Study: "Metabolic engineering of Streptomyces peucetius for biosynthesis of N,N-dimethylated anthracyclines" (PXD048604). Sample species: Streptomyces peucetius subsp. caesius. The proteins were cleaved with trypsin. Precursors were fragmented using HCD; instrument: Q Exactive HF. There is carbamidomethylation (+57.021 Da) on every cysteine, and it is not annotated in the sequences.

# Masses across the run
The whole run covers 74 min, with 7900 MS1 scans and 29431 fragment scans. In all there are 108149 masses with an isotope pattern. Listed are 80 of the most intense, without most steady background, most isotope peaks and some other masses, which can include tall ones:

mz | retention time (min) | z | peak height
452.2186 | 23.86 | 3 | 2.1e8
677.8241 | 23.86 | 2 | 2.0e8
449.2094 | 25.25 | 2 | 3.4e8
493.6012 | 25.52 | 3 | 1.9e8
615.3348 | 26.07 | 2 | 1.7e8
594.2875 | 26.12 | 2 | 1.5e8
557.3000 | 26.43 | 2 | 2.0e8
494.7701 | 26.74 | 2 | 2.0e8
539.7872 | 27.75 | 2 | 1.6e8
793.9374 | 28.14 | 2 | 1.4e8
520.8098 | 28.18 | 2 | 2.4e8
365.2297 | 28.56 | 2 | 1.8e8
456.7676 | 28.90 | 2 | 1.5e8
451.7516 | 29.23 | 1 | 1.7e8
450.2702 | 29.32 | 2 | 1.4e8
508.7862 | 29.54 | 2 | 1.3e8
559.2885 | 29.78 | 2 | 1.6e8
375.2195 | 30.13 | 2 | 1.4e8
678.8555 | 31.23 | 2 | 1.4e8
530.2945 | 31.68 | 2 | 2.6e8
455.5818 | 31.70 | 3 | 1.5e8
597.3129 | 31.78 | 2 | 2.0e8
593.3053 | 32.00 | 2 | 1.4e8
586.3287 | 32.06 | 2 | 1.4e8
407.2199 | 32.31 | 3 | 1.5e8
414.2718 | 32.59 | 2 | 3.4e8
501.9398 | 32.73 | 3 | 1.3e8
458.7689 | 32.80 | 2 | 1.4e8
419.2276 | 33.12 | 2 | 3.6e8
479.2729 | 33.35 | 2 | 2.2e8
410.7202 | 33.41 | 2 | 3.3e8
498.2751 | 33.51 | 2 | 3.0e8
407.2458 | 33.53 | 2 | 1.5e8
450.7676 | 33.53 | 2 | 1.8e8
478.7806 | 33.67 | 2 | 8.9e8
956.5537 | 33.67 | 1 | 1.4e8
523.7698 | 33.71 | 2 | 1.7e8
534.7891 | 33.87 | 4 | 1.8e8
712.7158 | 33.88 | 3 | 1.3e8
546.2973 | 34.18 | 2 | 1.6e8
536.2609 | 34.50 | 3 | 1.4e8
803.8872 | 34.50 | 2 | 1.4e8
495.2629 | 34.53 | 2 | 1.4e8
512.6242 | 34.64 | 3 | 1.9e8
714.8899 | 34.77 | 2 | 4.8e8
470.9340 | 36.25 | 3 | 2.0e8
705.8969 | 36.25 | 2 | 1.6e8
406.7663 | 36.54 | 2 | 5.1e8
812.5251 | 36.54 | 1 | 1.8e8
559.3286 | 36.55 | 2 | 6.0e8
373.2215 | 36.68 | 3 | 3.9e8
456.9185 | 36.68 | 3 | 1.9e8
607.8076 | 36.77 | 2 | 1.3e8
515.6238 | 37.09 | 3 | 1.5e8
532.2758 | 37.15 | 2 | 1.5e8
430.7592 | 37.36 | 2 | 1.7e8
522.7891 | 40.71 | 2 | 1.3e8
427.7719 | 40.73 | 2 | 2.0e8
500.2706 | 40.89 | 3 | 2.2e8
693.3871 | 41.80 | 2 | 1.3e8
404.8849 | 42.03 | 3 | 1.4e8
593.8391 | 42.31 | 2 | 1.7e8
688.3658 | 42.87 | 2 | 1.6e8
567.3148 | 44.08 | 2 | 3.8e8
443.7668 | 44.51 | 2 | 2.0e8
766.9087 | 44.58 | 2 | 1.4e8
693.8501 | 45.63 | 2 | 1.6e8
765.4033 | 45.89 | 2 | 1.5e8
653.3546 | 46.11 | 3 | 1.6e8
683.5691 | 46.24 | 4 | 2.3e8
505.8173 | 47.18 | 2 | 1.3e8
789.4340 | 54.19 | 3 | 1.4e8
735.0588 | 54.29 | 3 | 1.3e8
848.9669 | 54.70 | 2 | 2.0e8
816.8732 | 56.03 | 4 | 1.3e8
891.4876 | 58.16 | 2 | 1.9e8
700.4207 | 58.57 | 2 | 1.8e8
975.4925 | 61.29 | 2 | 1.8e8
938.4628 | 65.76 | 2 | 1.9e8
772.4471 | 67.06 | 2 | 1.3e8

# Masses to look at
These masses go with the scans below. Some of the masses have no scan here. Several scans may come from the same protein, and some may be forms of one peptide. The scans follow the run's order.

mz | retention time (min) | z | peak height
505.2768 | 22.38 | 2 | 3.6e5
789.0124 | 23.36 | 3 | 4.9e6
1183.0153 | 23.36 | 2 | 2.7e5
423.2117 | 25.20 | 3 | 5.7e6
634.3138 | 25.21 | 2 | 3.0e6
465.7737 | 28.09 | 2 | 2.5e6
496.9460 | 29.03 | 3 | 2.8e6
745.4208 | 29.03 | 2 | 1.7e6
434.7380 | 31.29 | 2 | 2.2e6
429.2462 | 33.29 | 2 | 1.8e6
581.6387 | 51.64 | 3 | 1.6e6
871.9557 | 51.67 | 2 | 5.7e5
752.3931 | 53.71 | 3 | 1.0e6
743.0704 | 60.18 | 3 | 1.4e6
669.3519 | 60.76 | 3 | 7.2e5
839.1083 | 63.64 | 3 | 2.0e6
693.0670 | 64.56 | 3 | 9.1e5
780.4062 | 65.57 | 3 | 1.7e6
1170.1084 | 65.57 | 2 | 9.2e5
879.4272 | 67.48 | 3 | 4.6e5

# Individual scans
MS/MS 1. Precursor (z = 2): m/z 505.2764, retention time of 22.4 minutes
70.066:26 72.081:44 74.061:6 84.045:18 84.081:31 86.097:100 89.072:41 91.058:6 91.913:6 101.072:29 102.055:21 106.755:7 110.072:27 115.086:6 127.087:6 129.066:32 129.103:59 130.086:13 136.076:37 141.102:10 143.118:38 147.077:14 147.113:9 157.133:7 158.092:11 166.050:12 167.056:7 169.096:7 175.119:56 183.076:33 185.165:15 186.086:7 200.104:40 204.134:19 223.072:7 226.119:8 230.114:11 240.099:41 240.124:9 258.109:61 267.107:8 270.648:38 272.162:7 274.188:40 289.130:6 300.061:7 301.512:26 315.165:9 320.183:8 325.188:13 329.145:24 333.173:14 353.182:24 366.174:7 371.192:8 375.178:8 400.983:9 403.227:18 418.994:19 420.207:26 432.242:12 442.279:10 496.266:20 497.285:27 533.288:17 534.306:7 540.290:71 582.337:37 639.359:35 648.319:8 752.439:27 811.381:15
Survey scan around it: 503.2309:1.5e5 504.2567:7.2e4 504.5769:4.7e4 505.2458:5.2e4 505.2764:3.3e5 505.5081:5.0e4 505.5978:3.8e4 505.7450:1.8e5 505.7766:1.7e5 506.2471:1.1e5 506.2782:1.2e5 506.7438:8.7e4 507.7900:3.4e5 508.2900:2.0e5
Assignments: 175.119 [y1], 274.188 [y2], 403.227 [y3], 540.290 [y4], 270.648 [y4++], 639.359 [y5], 320.183 [y5++], 752.439 [y6], 258.109 [b2], 371.192 [b3], 158.092 [y1-NH3], 432.242 [y7-NH3++], 240.099 [b2-H2O], 353.182 [b3-H2O], 102.055 [a1], 230.114 [a2], 496.266 [precursor-H2O++], 267.107 [int. HE], 72.081 [V immonium], 84.045 [E-H2O immonium], 86.097 [L/I immonium], 101.072 [Q immonium], 110.072 [H immonium]
Assignment: EQLVHEVR
Conf.: confident
Next best: none
From: glycogen phosphorylase (glgP, A0ABY6IBX1)

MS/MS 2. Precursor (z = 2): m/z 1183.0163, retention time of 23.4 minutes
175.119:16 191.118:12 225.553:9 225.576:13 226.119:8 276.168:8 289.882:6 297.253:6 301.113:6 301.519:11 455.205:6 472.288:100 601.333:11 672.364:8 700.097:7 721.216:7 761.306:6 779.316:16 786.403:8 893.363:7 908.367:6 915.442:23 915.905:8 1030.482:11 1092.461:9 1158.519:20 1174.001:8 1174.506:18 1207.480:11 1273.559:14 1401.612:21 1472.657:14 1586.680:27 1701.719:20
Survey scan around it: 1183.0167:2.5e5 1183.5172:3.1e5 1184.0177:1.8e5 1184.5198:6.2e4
Assignments: 175.119 [y1], 276.168 [y2], 472.288 [y4], 601.333 [y5], 672.364 [y6], 786.403 [y7], 915.442 [y8], 1030.482 [y9], 1158.519 [y10], 1273.559 [y11], 1401.612 [y12], 1472.657 [y13], 1586.680 [y14], 1701.719 [y15], 779.316 [b7], 893.363 [b8], 1092.461 [b10], 1207.480 [b11], 761.306 [b7-H2O], 191.118 [a2], 1174.001 [precursor-H2O++], 1174.506 [precursor-NH3++], 301.113 [int. DNA]
Assignment: AFDSDKDNAQDQDENAEPVTR
Conf.: confident
Next best: none

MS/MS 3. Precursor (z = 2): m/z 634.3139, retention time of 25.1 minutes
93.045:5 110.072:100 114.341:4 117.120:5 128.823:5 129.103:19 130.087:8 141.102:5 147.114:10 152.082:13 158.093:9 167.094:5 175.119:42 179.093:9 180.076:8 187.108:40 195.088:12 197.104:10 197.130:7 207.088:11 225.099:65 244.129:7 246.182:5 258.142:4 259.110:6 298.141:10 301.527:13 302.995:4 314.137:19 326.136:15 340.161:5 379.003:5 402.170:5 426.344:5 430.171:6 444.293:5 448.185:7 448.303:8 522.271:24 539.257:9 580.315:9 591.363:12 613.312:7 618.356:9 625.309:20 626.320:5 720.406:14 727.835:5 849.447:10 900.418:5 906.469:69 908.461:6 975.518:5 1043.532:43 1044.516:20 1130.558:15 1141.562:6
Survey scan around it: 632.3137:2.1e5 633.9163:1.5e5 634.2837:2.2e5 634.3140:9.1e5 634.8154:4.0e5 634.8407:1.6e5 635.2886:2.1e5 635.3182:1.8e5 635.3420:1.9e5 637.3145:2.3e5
Assignments: 175.119 [y1], 444.293 [y4], 591.363 [y5], 720.406 [y6], 849.447 [y7], 906.469 [y8], 1043.532 [y9], 522.271 [y9++], 1130.558 [y10], 225.099 [b2], 448.185 [b8++], 158.093 [y1-NH3], 207.088 [b2-H2O], 197.104 [a2], 625.309 [precursor-H2O++], 167.094 [int. HG-CO], 195.088 [int. HG], 110.072 [H immonium]
Assignment: HSHGEEFAVVR
Conf.: confident
Next best: none

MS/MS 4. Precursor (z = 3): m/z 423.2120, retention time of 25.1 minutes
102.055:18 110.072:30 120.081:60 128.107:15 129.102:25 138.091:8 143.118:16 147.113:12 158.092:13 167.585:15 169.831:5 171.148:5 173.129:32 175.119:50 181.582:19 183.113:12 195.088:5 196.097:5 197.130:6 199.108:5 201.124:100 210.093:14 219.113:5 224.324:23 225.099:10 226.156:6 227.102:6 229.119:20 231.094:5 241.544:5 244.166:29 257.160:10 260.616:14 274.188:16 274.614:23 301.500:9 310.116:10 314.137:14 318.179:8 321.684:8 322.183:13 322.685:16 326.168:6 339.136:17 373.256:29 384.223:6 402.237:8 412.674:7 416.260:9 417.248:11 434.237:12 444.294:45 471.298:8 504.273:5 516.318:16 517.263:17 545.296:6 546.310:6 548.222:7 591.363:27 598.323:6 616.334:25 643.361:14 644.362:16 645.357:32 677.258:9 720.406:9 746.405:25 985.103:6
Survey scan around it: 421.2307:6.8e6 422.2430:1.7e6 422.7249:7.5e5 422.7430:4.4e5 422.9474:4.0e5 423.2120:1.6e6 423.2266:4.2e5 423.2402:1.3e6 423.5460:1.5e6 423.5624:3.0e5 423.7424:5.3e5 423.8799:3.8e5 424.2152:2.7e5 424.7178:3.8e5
Same neutral mass as scan 3, at another charge and at about the same time. Recurring here: scan 3's b2, y1, y4, y5 and y6.
Assignments: 175.119 [y1], 274.188 [y2], 373.256 [y3], 444.294 [y4], 591.363 [y5], 720.406 [y6], 225.099 [b2], 181.582 [b3++], 210.093 [b4++], 548.222 [b5], 274.614 [b5++], 677.258 [b6], 339.136 [b6++], 412.674 [b7++], 158.092 [y1-NH3], 257.160 [y2-NH3], 318.179 [int. FAV], 417.248 [int. FAVV], 102.055 [E immonium], 110.072 [H immonium], 120.081 [F immonium]
Assignment: HSHGEEFAVVR
Conf.: confident
Next best: none

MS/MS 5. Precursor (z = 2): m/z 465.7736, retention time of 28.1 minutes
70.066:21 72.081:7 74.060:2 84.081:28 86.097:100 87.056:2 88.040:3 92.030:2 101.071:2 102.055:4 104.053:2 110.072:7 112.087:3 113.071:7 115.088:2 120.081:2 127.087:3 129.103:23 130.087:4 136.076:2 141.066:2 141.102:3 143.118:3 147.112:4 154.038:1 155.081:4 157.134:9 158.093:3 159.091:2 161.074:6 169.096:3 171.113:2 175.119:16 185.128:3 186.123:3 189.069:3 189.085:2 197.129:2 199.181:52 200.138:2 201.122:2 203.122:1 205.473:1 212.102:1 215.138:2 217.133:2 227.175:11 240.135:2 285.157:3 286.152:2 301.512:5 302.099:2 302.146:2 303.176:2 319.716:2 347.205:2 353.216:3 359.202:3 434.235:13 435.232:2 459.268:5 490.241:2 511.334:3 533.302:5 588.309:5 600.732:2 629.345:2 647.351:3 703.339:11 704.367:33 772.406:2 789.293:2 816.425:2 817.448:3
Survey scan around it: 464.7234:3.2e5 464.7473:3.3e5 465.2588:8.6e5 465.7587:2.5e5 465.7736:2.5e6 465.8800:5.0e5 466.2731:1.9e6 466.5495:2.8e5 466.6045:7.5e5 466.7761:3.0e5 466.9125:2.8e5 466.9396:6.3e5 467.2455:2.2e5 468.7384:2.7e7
Assignments: 175.119 [y1], 347.205 [y3], 434.235 [y4], 533.302 [y5], 647.351 [y6], 704.367 [y7], 817.448 [y8], 227.175 [b2], 158.093 [y1-NH3], 629.345 [y6-H2O], 199.181 [a2], 143.118 [int. LG-CO], 171.113 [int. LG], 285.157 [int. LGN], 72.081 [V immonium], 74.060 [T immonium], 86.097 [L/I immonium], 87.056 [N immonium], 112.087 [R-NH3 immonium]
Assignment: LLGNVSATR
Conf.: confident
Next best: none
From: glycogen phosphorylase (glgP, A0ABY6IBX1)

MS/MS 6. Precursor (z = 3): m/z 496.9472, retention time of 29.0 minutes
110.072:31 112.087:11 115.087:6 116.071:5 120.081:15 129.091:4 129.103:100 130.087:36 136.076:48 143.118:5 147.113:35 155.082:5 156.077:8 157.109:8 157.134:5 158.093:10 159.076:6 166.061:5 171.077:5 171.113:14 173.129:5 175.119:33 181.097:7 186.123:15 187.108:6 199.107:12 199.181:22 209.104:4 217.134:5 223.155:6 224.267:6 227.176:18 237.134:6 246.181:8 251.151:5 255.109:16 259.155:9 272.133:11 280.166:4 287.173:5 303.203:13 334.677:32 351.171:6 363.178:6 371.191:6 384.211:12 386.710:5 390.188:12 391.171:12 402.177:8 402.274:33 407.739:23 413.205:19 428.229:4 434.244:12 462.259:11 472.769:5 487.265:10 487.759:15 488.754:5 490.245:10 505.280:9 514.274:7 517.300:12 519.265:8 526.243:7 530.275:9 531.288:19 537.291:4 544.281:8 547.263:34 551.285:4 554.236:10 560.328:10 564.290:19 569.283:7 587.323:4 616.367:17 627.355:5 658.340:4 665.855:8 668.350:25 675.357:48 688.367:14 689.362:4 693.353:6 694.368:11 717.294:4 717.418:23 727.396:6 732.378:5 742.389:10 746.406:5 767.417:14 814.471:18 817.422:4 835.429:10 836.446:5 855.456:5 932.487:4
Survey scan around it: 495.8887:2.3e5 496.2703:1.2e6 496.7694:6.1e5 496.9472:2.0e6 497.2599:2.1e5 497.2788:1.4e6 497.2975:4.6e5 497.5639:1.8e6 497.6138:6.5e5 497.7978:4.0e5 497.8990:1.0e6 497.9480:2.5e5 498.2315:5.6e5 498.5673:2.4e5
Assignments: 147.113 [y1], 246.181 [y2], 303.203 [y3], 402.274 [y4], 517.300 [y5], 259.155 [y5++], 616.367 [y6], 717.418 [y7], 814.471 [y8], 407.739 [y8++], 272.133 [b2], 490.245 [b4], 547.263 [b5], 675.357 [b6], 386.710 [b7++], 544.281 [b10++], 129.103 [y1-H2O], 130.087 [y1-NH3], 255.109 [b2-NH3], 402.177 [b3-NH3], 658.340 [b6-NH3], 855.456 [b8-H2O], 428.229 [b8-H2O++], 519.265 [a5], 371.191 [int. VDVG], 413.205 [int. PTVD], 112.087 [R-NH3 immonium], 120.081 [F immonium]
Assignment: DRFAGKPTVDVGVK
Conf.: confident
Next best: none

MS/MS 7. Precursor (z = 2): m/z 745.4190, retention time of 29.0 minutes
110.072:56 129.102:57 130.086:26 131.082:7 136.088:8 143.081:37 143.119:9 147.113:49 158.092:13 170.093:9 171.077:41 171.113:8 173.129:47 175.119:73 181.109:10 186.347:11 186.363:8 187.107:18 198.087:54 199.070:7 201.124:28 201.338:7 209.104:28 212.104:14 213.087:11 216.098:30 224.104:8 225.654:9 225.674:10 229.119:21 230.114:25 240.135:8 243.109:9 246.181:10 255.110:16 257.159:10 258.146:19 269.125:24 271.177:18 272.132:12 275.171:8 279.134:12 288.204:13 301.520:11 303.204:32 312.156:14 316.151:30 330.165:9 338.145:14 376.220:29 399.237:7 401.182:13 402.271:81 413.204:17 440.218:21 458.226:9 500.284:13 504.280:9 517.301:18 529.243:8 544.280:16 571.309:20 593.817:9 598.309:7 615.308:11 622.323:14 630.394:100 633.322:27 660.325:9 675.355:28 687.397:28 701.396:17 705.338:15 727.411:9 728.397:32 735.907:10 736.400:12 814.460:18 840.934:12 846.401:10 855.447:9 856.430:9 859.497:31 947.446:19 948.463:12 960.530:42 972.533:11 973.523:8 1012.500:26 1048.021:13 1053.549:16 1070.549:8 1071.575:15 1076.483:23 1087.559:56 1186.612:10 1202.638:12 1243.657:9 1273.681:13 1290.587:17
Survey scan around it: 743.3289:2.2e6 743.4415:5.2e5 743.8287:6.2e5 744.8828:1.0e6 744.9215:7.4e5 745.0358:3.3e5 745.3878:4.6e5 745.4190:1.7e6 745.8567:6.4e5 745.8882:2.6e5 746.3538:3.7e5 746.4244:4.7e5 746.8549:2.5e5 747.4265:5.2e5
Assignments: 147.113 [y1], 246.181 [y2], 303.204 [y3], 402.271 [y4], 517.301 [y5], 814.460 [y8], 687.397 [y13++], 272.132 [b2], 675.355 [b6], 972.533 [b9], 1087.559 [b10], 544.280 [b10++], 1186.612 [b11], 593.817 [b11++], 1243.657 [b12], 622.323 [b12++], 129.102 [y1-H2O], 130.086 [y1-NH3], 255.110 [b2-NH3], 529.243 [b5-H2O], 855.447 [b8-H2O], 856.430 [b8-NH3], 735.907 [precursor-H2O++], 736.400 [precursor-NH3++], 257.159 [int. AGK], 316.151 [int. TVD], 413.204 [int. PTVD]
Assignment: DRFAGKPTVDVGVK selected as M+1
Conf.: confident
Next best: none

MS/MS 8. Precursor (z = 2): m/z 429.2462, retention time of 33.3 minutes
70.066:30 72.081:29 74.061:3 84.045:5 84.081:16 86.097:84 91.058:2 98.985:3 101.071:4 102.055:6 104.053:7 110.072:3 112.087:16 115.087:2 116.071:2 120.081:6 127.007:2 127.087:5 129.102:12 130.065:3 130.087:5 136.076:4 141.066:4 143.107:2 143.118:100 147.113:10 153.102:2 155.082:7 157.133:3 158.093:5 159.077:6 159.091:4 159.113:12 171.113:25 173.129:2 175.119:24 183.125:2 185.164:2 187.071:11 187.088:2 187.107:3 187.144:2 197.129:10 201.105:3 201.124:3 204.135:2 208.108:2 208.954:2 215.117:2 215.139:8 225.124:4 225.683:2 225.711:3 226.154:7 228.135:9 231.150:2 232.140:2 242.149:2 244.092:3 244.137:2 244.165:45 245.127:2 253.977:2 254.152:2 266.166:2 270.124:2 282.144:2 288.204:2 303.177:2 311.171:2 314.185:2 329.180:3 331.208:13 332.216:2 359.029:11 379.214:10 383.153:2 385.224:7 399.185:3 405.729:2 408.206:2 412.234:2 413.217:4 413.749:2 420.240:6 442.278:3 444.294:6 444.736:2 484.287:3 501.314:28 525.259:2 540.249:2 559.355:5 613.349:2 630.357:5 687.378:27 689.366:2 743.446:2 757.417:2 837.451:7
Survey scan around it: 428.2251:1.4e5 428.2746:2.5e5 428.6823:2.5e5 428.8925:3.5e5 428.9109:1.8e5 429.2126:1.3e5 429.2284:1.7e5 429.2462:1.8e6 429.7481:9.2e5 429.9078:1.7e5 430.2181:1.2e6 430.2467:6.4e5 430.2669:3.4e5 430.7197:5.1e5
Assignments: 175.119 [y1], 331.208 [y3], 444.294 [y4], 501.314 [y5], 630.357 [y6], 687.378 [y7], 171.113 [b2], 228.135 [b3], 158.093 [y1-NH3], 314.185 [y3-NH3], 484.287 [y5-NH3], 153.102 [b2-H2O], 143.118 [a2], 420.240 [precursor-H2O++], 159.077 [int. GE-CO], 187.071 [int. GE], 244.092 [int. GEG], 72.081 [V immonium], 84.045 [E-H2O immonium], 86.097 [L/I immonium], 102.055 [E immonium], 112.087 [R-NH3 immonium]
Assignment: GLGEGLGVR
Conf.: confident
Next best: none
From: tRNA threonylcarbamoyladenosine biosynthesis protein TsaE (tsaE, A0ABY6IA26)

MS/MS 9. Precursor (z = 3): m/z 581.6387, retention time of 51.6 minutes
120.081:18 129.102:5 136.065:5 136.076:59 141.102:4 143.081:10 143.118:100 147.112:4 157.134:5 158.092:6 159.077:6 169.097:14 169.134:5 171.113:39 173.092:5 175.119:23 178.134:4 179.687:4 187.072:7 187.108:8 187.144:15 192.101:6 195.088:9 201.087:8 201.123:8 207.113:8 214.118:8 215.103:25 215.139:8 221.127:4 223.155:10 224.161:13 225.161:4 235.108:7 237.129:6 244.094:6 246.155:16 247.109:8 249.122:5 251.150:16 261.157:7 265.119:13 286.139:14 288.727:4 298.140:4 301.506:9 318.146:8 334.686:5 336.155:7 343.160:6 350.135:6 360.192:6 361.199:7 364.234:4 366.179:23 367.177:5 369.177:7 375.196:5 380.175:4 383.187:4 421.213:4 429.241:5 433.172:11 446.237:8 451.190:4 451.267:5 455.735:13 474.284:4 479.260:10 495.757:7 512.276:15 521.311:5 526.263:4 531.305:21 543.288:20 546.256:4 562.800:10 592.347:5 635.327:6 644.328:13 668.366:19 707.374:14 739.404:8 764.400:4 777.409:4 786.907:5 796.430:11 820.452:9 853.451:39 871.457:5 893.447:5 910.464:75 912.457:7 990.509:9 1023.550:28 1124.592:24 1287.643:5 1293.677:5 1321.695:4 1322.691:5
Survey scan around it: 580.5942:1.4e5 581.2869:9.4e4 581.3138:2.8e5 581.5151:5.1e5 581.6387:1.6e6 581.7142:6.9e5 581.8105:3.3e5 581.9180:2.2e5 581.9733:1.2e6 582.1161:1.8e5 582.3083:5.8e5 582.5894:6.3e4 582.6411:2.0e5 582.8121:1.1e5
Assignments: 175.119 [y1], 361.199 [y2], 474.284 [y3], 531.305 [y4], 668.366 [y5], 334.686 [y5++], 796.430 [y6], 853.451 [y7], 910.464 [y8], 455.735 [y8++], 1023.550 [y9], 512.276 [y9++], 1124.592 [y10], 562.800 [y10++], 1287.643 [y11], 644.328 [y11++], 786.907 [y14++], 171.113 [b2], 635.327 [b13++], 158.092 [y1-NH3], 893.447 [y8-NH3], 143.118 [a2], 159.077 [int. DA-CO], 187.072 [int. DA], 187.108 [int. VD-CO], 187.144 [int. TL-CO], 195.088 [int. HG], 207.113 [int. AY-CO], 215.103 [int. VD], 215.139 [int. TL], 235.108 [int. AY], 247.109 [int. YT-H2O], 265.119 [int. YT], 286.139 [int. VDA], 318.146 [int. AYT-H2O], 336.155 [int. AYT], 350.135 [int. DAY], 136.076 [Y immonium]
Assignment: GIVDAYTLGGQHGLWR
Conf.: confident
Next best: none

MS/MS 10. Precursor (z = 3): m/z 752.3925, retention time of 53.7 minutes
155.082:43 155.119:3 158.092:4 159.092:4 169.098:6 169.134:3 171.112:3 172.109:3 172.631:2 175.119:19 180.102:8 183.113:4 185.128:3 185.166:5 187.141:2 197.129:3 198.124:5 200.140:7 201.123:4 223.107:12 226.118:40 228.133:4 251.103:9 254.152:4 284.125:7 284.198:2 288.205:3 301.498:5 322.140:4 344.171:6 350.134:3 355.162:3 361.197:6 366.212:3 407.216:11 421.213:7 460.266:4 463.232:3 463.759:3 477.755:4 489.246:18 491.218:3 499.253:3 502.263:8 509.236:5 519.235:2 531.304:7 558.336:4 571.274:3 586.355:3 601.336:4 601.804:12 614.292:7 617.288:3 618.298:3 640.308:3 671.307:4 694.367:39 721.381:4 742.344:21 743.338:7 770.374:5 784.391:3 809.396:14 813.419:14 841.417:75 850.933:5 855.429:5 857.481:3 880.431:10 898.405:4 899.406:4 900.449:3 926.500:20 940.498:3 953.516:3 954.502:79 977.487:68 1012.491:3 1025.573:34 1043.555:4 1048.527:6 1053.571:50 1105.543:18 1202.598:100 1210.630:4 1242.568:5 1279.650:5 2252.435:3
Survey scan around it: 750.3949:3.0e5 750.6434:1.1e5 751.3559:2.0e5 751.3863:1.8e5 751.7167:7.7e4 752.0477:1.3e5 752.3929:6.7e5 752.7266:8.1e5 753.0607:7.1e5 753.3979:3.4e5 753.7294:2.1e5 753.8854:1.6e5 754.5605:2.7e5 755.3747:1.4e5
Assignments: 175.119 [y1], 361.197 [y2], 460.266 [y3], 531.304 [y4], 694.367 [y5], 809.396 [y6], 880.431 [y7], 977.487 [y8], 489.246 [y8++], 1048.527 [y9], 1105.543 [y10], 1202.598 [y11], 601.804 [y11++], 171.112 [b2], 228.133 [b3], 614.292 [b6], 742.344 [b8], 841.417 [b9], 421.213 [b9++], 954.502 [b10], 477.755 [b10++], 1053.571 [b11], 158.092 [y1-NH3], 344.171 [y2-NH3], 200.140 [a3], 813.419 [a9], 926.500 [a10], 1025.573 [a11], 155.082 [int. PG], 169.098 [int. AP], 169.134 [int. VP-CO], 197.129 [int. VP], 226.118 [int. PGA], 254.152 [int. VPG], 284.125 [int. PAD], 350.134 [int. ADY], 355.162 [int. APAD], 509.236 [int. PGAPAD], 159.092 [W immonium]
Assignment: AVGRDDAGVLVPGAPADYAVWR
Conf.: confident
Next best: none
From: Amidohydrolase (OGH68_05830, A0ABY6I5K2)

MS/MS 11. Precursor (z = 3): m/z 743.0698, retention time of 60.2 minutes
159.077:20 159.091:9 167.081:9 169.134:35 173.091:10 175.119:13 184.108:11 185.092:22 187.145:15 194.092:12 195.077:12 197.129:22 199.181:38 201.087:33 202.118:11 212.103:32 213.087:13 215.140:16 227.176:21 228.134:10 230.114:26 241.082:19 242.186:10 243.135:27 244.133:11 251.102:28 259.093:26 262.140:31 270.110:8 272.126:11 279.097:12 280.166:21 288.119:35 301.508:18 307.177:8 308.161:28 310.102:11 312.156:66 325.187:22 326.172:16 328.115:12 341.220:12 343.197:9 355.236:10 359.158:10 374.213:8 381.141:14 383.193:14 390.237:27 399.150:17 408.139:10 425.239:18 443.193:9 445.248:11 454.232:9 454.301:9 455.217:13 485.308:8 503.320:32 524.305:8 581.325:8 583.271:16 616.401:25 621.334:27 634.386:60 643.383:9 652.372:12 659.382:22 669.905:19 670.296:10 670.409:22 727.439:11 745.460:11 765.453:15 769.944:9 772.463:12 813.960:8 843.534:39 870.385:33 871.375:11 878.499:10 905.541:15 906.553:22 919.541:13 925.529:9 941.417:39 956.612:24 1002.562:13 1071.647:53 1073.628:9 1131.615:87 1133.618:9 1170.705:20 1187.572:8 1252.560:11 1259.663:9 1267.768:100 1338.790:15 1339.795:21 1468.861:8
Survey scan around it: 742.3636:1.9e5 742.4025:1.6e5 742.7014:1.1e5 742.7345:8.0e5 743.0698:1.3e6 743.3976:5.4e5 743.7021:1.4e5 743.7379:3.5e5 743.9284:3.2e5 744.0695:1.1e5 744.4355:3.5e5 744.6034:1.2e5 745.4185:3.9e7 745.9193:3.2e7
Assignments: 262.140 [y2], 390.237 [y3], 503.320 [y4], 616.401 [y5], 843.534 [y7], 956.612 [y8], 1071.647 [y9], 1170.705 [y10], 1267.768 [y11], 634.386 [y11++], 1338.790 [y12], 669.905 [y12++], 769.944 [y14++], 230.114 [b2], 343.197 [b3], 244.133 [y2-H2O], 485.308 [y4-H2O], 727.439 [y6-NH3], 212.103 [b2-H2O], 213.087 [b2-NH3], 325.187 [b3-H2O], 326.172 [b3-NH3], 454.232 [b4-H2O], 455.217 [b4-NH3], 583.271 [b5-H2O], 670.296 [b6-H2O], 870.385 [b8-H2O], 871.375 [b8-NH3], 941.417 [b9-H2O], 1252.560 [b12-H2O], 202.118 [a2], 270.110 [int. ESA-H2O], 272.126 [int. AEA], 288.119 [int. ESA], 312.156 [int. PVD], 341.220 [int. IVQ], 355.236 [int. QIL], 359.158 [int. SAEA], 383.193 [int. APVD], 425.239 [int. PVDI], 454.301 [int. IVQI], 524.305 [int. PVDIV], 652.372 [int. PVDIVQ], 670.409 [y12++ isotope], 1339.795 [y12 isotope]
Assignment: QTIEESAEAPVDIVQILKDK selected as M+1
Conf.: confident
Next best: none

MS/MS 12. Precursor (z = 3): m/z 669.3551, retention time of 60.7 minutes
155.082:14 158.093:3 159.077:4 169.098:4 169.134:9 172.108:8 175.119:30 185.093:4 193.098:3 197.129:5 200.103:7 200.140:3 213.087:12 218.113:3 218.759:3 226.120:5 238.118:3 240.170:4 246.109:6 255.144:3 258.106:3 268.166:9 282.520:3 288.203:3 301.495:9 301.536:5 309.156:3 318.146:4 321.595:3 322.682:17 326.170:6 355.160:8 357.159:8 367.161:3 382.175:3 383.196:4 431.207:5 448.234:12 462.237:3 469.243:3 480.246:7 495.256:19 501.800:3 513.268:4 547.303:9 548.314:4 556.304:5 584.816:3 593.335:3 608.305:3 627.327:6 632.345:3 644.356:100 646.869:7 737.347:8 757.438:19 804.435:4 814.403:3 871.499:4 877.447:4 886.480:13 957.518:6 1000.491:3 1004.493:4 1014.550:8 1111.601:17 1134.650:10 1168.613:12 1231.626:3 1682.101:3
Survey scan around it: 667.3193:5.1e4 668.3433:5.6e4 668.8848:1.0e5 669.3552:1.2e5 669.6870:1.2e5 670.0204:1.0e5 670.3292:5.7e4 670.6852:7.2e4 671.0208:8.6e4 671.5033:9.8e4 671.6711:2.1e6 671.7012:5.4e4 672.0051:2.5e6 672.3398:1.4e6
Assignments: 175.119 [y1], 288.203 [y2], 448.234 [y3], 547.303 [y4], 644.356 [y5], 322.682 [y5++], 757.438 [y6], 886.480 [y7], 957.518 [y8], 1014.550 [y9], 1111.601 [y10], 556.304 [y10++], 1168.613 [y11], 584.816 [y11++], 246.109 [b3], 513.268 [b6], 158.093 [y1-NH3], 431.207 [y3-NH3], 627.327 [y5-NH3], 632.345 [y12-H2O++], 382.175 [b5-H2O], 495.256 [b6-H2O], 877.447 [b10-H2O], 218.113 [a3], 155.082 [int. PG], 159.077 [int. GT], 169.134 [int. PV-CO], 185.093 [int. PD-CO], 197.129 [int. PV], 213.087 [int. PD], 226.120 [int. PGA], 268.166 [int. PGL], 326.170 [int. LPD], 355.160 [int. PGAE], 357.159 [int. PVC], 383.196 [int. GLPD], 480.246 [int. PGLPD]
Assignment: SGTPGLPDLGPGAELPVCLR
Conf.: confident
Next best: none
From: Amidohydrolase (OGH68_05830, A0ABY6I5K2)

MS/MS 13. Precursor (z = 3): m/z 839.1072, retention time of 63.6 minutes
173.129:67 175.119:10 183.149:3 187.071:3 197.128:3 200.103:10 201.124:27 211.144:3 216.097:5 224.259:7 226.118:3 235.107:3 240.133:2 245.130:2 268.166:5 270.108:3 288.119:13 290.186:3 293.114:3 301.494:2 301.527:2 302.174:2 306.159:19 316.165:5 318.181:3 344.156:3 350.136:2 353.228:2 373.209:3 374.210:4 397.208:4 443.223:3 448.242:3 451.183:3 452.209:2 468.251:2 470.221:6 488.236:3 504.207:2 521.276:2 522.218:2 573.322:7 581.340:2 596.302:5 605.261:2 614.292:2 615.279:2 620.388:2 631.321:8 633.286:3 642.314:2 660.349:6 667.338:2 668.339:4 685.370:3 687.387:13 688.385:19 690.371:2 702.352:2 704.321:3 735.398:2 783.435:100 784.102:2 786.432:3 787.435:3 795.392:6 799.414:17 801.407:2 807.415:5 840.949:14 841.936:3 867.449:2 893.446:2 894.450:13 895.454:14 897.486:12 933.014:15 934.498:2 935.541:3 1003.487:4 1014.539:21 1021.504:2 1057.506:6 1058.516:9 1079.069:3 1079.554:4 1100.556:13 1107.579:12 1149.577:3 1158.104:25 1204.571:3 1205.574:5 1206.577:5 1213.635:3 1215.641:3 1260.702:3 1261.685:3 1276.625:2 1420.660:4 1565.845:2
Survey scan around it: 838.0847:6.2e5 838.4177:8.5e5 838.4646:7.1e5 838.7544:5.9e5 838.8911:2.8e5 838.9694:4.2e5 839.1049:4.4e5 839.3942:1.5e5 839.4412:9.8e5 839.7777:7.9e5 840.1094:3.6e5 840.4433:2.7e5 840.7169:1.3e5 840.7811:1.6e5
Assignments: 175.119 [y1], 306.159 [y2], 631.321 [y5], 316.165 [y5++], 702.352 [y6], 799.414 [y7], 1003.487 [y9], 1100.556 [y10], 1213.635 [y11], 685.370 [y12++], 1565.845 [y14], 783.435 [y14++], 840.949 [y15++], 897.486 [y16++], 933.014 [y17++], 1014.539 [y18++], 1079.069 [y19++], 1107.579 [y20++], 1158.104 [y21++], 201.124 [b2], 302.174 [b3], 488.236 [b5], 614.292 [y5-NH3], 1149.577 [y21-NH3++], 470.221 [b5-H2O], 633.286 [b6-H2O], 704.321 [b7-H2O], 934.498 [b18-NH3++], 173.129 [a2], 183.149 [int. LP-CO], 187.071 [int. GE], 197.128 [int. PV], 211.144 [int. LP], 235.107 [int. YA], 245.130 [int. FP], 268.166 [int. LPG], 270.108 [int. TGE-H2O], 288.119 [int. TGE], 293.114 [int. EY], 350.136 [int. GEY], 353.228 [int. PVR], 397.208 [int. ALDP], 451.183 [int. TGEY], 620.388 [int. PVRLPG]
Assignment: TVTGEYALDPVRLPGFPAPVEMR
Conf.: confident
Next best: none

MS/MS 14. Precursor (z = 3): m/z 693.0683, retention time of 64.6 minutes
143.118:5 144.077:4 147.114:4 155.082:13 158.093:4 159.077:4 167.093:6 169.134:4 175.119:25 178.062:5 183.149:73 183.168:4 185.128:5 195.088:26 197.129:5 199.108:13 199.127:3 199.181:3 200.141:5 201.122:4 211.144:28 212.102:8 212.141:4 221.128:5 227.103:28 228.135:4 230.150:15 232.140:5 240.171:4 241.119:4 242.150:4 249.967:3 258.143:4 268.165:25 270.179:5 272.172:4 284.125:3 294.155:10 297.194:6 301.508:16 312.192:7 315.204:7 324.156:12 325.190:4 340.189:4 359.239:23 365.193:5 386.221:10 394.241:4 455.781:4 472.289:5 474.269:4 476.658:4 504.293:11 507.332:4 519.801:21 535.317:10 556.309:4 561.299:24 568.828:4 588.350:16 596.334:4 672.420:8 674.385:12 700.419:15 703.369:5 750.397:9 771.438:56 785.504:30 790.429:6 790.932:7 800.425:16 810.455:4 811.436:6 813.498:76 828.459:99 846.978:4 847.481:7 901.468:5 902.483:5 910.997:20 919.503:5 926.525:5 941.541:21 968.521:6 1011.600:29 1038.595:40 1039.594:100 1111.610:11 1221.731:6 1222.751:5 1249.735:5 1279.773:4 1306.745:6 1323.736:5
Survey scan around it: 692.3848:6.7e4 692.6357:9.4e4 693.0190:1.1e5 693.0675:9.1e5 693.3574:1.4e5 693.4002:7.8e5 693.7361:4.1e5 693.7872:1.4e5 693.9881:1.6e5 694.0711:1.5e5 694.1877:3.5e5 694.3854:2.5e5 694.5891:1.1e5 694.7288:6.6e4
Assignments: 175.119 [y1], 359.239 [y3], 474.269 [y4], 561.299 [y5], 674.385 [y6], 771.438 [y7], 386.221 [y7++], 828.459 [y8], 941.541 [y9], 1038.595 [y10], 519.801 [y10++], 504.293 [b4], 700.419 [b6], 813.498 [b7], 455.781 [b8++], 1039.594 [b9], 568.828 [b10++], 1249.735 [b11], 1306.745 [b12], 158.093 [y1-NH3], 810.455 [y8-H2O], 811.436 [y8-NH3], 221.128 [a2], 672.420 [a6], 785.504 [a7], 1011.600 [a9], 1221.731 [a11], 155.082 [int. GP], 169.134 [int. PV-CO], 183.149 [int. LP-CO], 185.128 [int. LA], 197.129 [int. PV], 199.108 [int. PE-CO], 201.122 [int. TV], 211.144 [int. LP], 227.103 [int. PE], 268.165 [int. PLG], 324.156 [int. PEP], 340.189 [int. LPE]
Assignment: FTVRPVLPEPLGPLSDLAR
Conf.: confident
Next best: none
From: glycogen phosphorylase (glgP, A0ABY6IBX1)

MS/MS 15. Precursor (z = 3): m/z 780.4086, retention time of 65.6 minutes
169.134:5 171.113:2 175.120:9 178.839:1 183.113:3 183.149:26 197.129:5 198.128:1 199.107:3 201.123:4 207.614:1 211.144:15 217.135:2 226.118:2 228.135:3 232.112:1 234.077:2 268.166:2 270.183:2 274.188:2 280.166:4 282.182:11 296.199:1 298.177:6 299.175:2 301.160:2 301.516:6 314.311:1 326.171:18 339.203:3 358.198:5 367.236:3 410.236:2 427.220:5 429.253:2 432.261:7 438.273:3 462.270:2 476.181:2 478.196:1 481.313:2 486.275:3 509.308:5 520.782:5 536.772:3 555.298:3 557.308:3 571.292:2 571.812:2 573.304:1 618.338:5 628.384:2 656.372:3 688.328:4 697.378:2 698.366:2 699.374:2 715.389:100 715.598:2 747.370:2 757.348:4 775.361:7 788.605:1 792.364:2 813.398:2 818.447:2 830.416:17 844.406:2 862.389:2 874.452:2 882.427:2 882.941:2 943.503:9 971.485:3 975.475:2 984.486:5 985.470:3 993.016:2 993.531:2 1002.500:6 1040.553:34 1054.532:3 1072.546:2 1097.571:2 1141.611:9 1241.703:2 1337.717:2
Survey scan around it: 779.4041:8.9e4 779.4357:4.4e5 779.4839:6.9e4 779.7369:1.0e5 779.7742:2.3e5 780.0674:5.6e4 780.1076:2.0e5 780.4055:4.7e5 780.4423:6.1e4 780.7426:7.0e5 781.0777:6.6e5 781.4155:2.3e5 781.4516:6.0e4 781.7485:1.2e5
Assignments: 175.120 [y1], 274.188 [y2], 432.261 [y4], 618.338 [y5], 715.389 [y6], 358.198 [y6++], 830.416 [y7], 943.503 [y8], 1040.553 [y9], 520.782 [y9++], 1141.611 [y10], 1337.717 [y12], 228.135 [b3], 438.273 [b5], 509.308 [b6], 656.372 [b7], 1002.500 [b11], 301.160 [y5-NH3++], 697.378 [y6-H2O], 698.366 [y6-NH3], 813.398 [y7-NH3], 1097.571 [y21-NH3++], 984.486 [b11-H2O], 481.313 [a6], 628.384 [a7], 169.134 [int. VP-CO], 171.113 [int. TP-CO], 183.113 [int. VT-H2O], 183.149 [int. PL-CO], 197.129 [int. VP], 199.107 [int. TP], 201.123 [int. VT], 211.144 [int. PL], 280.166 [int. PVT-H2O], 282.182 [int. PLA], 298.177 [int. PVT], 326.171 [int. PLD], 367.236 [int. GVPL], 427.220 [int. TPLD], 429.253 [int. PLAF], 486.275 [int. PLAFG], 573.304 [int. PLAFGS]
Assignment: AGVPLAFGSDSPVTPLDPWGTVR
Conf.: confident
Next best: none
From: Amidohydrolase (OGH68_05830, A0ABY6I5K2)

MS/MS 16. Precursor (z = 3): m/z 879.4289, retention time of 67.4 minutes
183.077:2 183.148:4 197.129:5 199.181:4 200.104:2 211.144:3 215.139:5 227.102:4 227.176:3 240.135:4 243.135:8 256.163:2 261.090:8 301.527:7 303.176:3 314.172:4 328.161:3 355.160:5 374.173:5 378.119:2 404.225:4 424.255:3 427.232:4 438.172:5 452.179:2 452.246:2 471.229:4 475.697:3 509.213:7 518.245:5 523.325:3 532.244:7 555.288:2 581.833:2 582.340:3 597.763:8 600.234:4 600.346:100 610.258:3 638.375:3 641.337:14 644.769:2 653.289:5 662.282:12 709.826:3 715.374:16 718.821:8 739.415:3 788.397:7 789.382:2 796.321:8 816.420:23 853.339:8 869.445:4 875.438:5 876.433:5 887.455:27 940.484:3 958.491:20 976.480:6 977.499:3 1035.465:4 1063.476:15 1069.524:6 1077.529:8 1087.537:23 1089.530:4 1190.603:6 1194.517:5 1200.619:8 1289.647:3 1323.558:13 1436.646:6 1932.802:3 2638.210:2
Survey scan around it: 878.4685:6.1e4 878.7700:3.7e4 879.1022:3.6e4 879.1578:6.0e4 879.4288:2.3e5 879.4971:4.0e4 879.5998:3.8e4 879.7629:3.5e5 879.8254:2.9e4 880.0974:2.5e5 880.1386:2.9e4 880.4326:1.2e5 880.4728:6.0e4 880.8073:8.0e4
Assignments: 303.176 [y3], 404.225 [y4], 600.346 [y6], 715.374 [y7], 816.420 [y8], 887.455 [y9], 958.491 [y10], 1087.537 [y11], 1200.619 [y12], 438.172 [b4], 509.213 [b5], 610.258 [b6], 796.321 [b8], 853.339 [b9], 475.697 [b10++], 1063.476 [b11], 532.244 [b11++], 1194.517 [b12], 597.763 [b12++], 1323.558 [b13], 662.282 [b13++], 1436.646 [b14], 718.821 [b14++], 582.340 [y6-H2O], 869.445 [y9-H2O], 940.484 [y10-H2O], 1069.524 [y11-H2O], 709.826 [b14-H2O++], 183.148 [int. PL-CO], 197.129 [int. PV], 199.181 [int. LI-CO], 211.144 [int. PL], 215.139 [int. EL-CO], 227.176 [int. LI], 243.135 [int. EL], 261.090 [int. ME], 314.172 [int. IEA], 374.173 [int. LME], 471.229 [int. PLME]
Assignment: DNHAATGEGPLMELIEAATDPVTGAR
Conf.: confident
Next best: none

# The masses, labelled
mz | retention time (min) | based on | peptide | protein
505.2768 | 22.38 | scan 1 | EQLVHEVR | glgP
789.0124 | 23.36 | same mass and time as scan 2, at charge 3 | AFDSDKDNAQDQDENAEPVTR | -
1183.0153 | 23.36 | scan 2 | AFDSDKDNAQDQDENAEPVTR | -
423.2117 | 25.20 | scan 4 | HSHGEEFAVVR | -
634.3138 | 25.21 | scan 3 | HSHGEEFAVVR | -
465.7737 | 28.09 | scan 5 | LLGNVSATR | glgP
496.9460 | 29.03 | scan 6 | DRFAGKPTVDVGVK | -
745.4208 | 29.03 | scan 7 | DRFAGKPTVDVGVK selected as M+1 | -
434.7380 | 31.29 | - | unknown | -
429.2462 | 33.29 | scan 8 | GLGEGLGVR | tsaE
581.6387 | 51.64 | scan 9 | GIVDAYTLGGQHGLWR | -
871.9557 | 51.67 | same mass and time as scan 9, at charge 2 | GIVDAYTLGGQHGLWR | -
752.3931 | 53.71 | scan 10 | AVGRDDAGVLVPGAPADYAVWR | Amidohydrolase (A0ABY6I5K2)
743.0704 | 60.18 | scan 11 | QTIEESAEAPVDIVQILKDK selected as M+1 | -
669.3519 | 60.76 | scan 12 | SGTPGLPDLGPGAELPVCLR | Amidohydrolase (A0ABY6I5K2)
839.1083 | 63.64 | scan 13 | TVTGEYALDPVRLPGFPAPVEMR | -
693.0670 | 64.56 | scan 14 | FTVRPVLPEPLGPLSDLAR | glgP
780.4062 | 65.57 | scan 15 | AGVPLAFGSDSPVTPLDPWGTVR | Amidohydrolase (A0ABY6I5K2)
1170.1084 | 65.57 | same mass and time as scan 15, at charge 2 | AGVPLAFGSDSPVTPLDPWGTVR | Amidohydrolase (A0ABY6I5K2)
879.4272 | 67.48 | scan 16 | DNHAATGEGPLMELIEAATDPVTGAR | -

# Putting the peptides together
- Scans 1, 5 and 14: 3 peptides of glycogen phosphorylase (glgP, A0ABY6IBX1). These scans cover residues 7-25, 57-65 and 484-491 of its 892 residues.
- Scans 10, 12 and 15: 3 peptides of Amidohydrolase (OGH68_05830, A0ABY6I5K2). These scans cover residues 421-443, 471-492 and 514-533 of its 547 residues.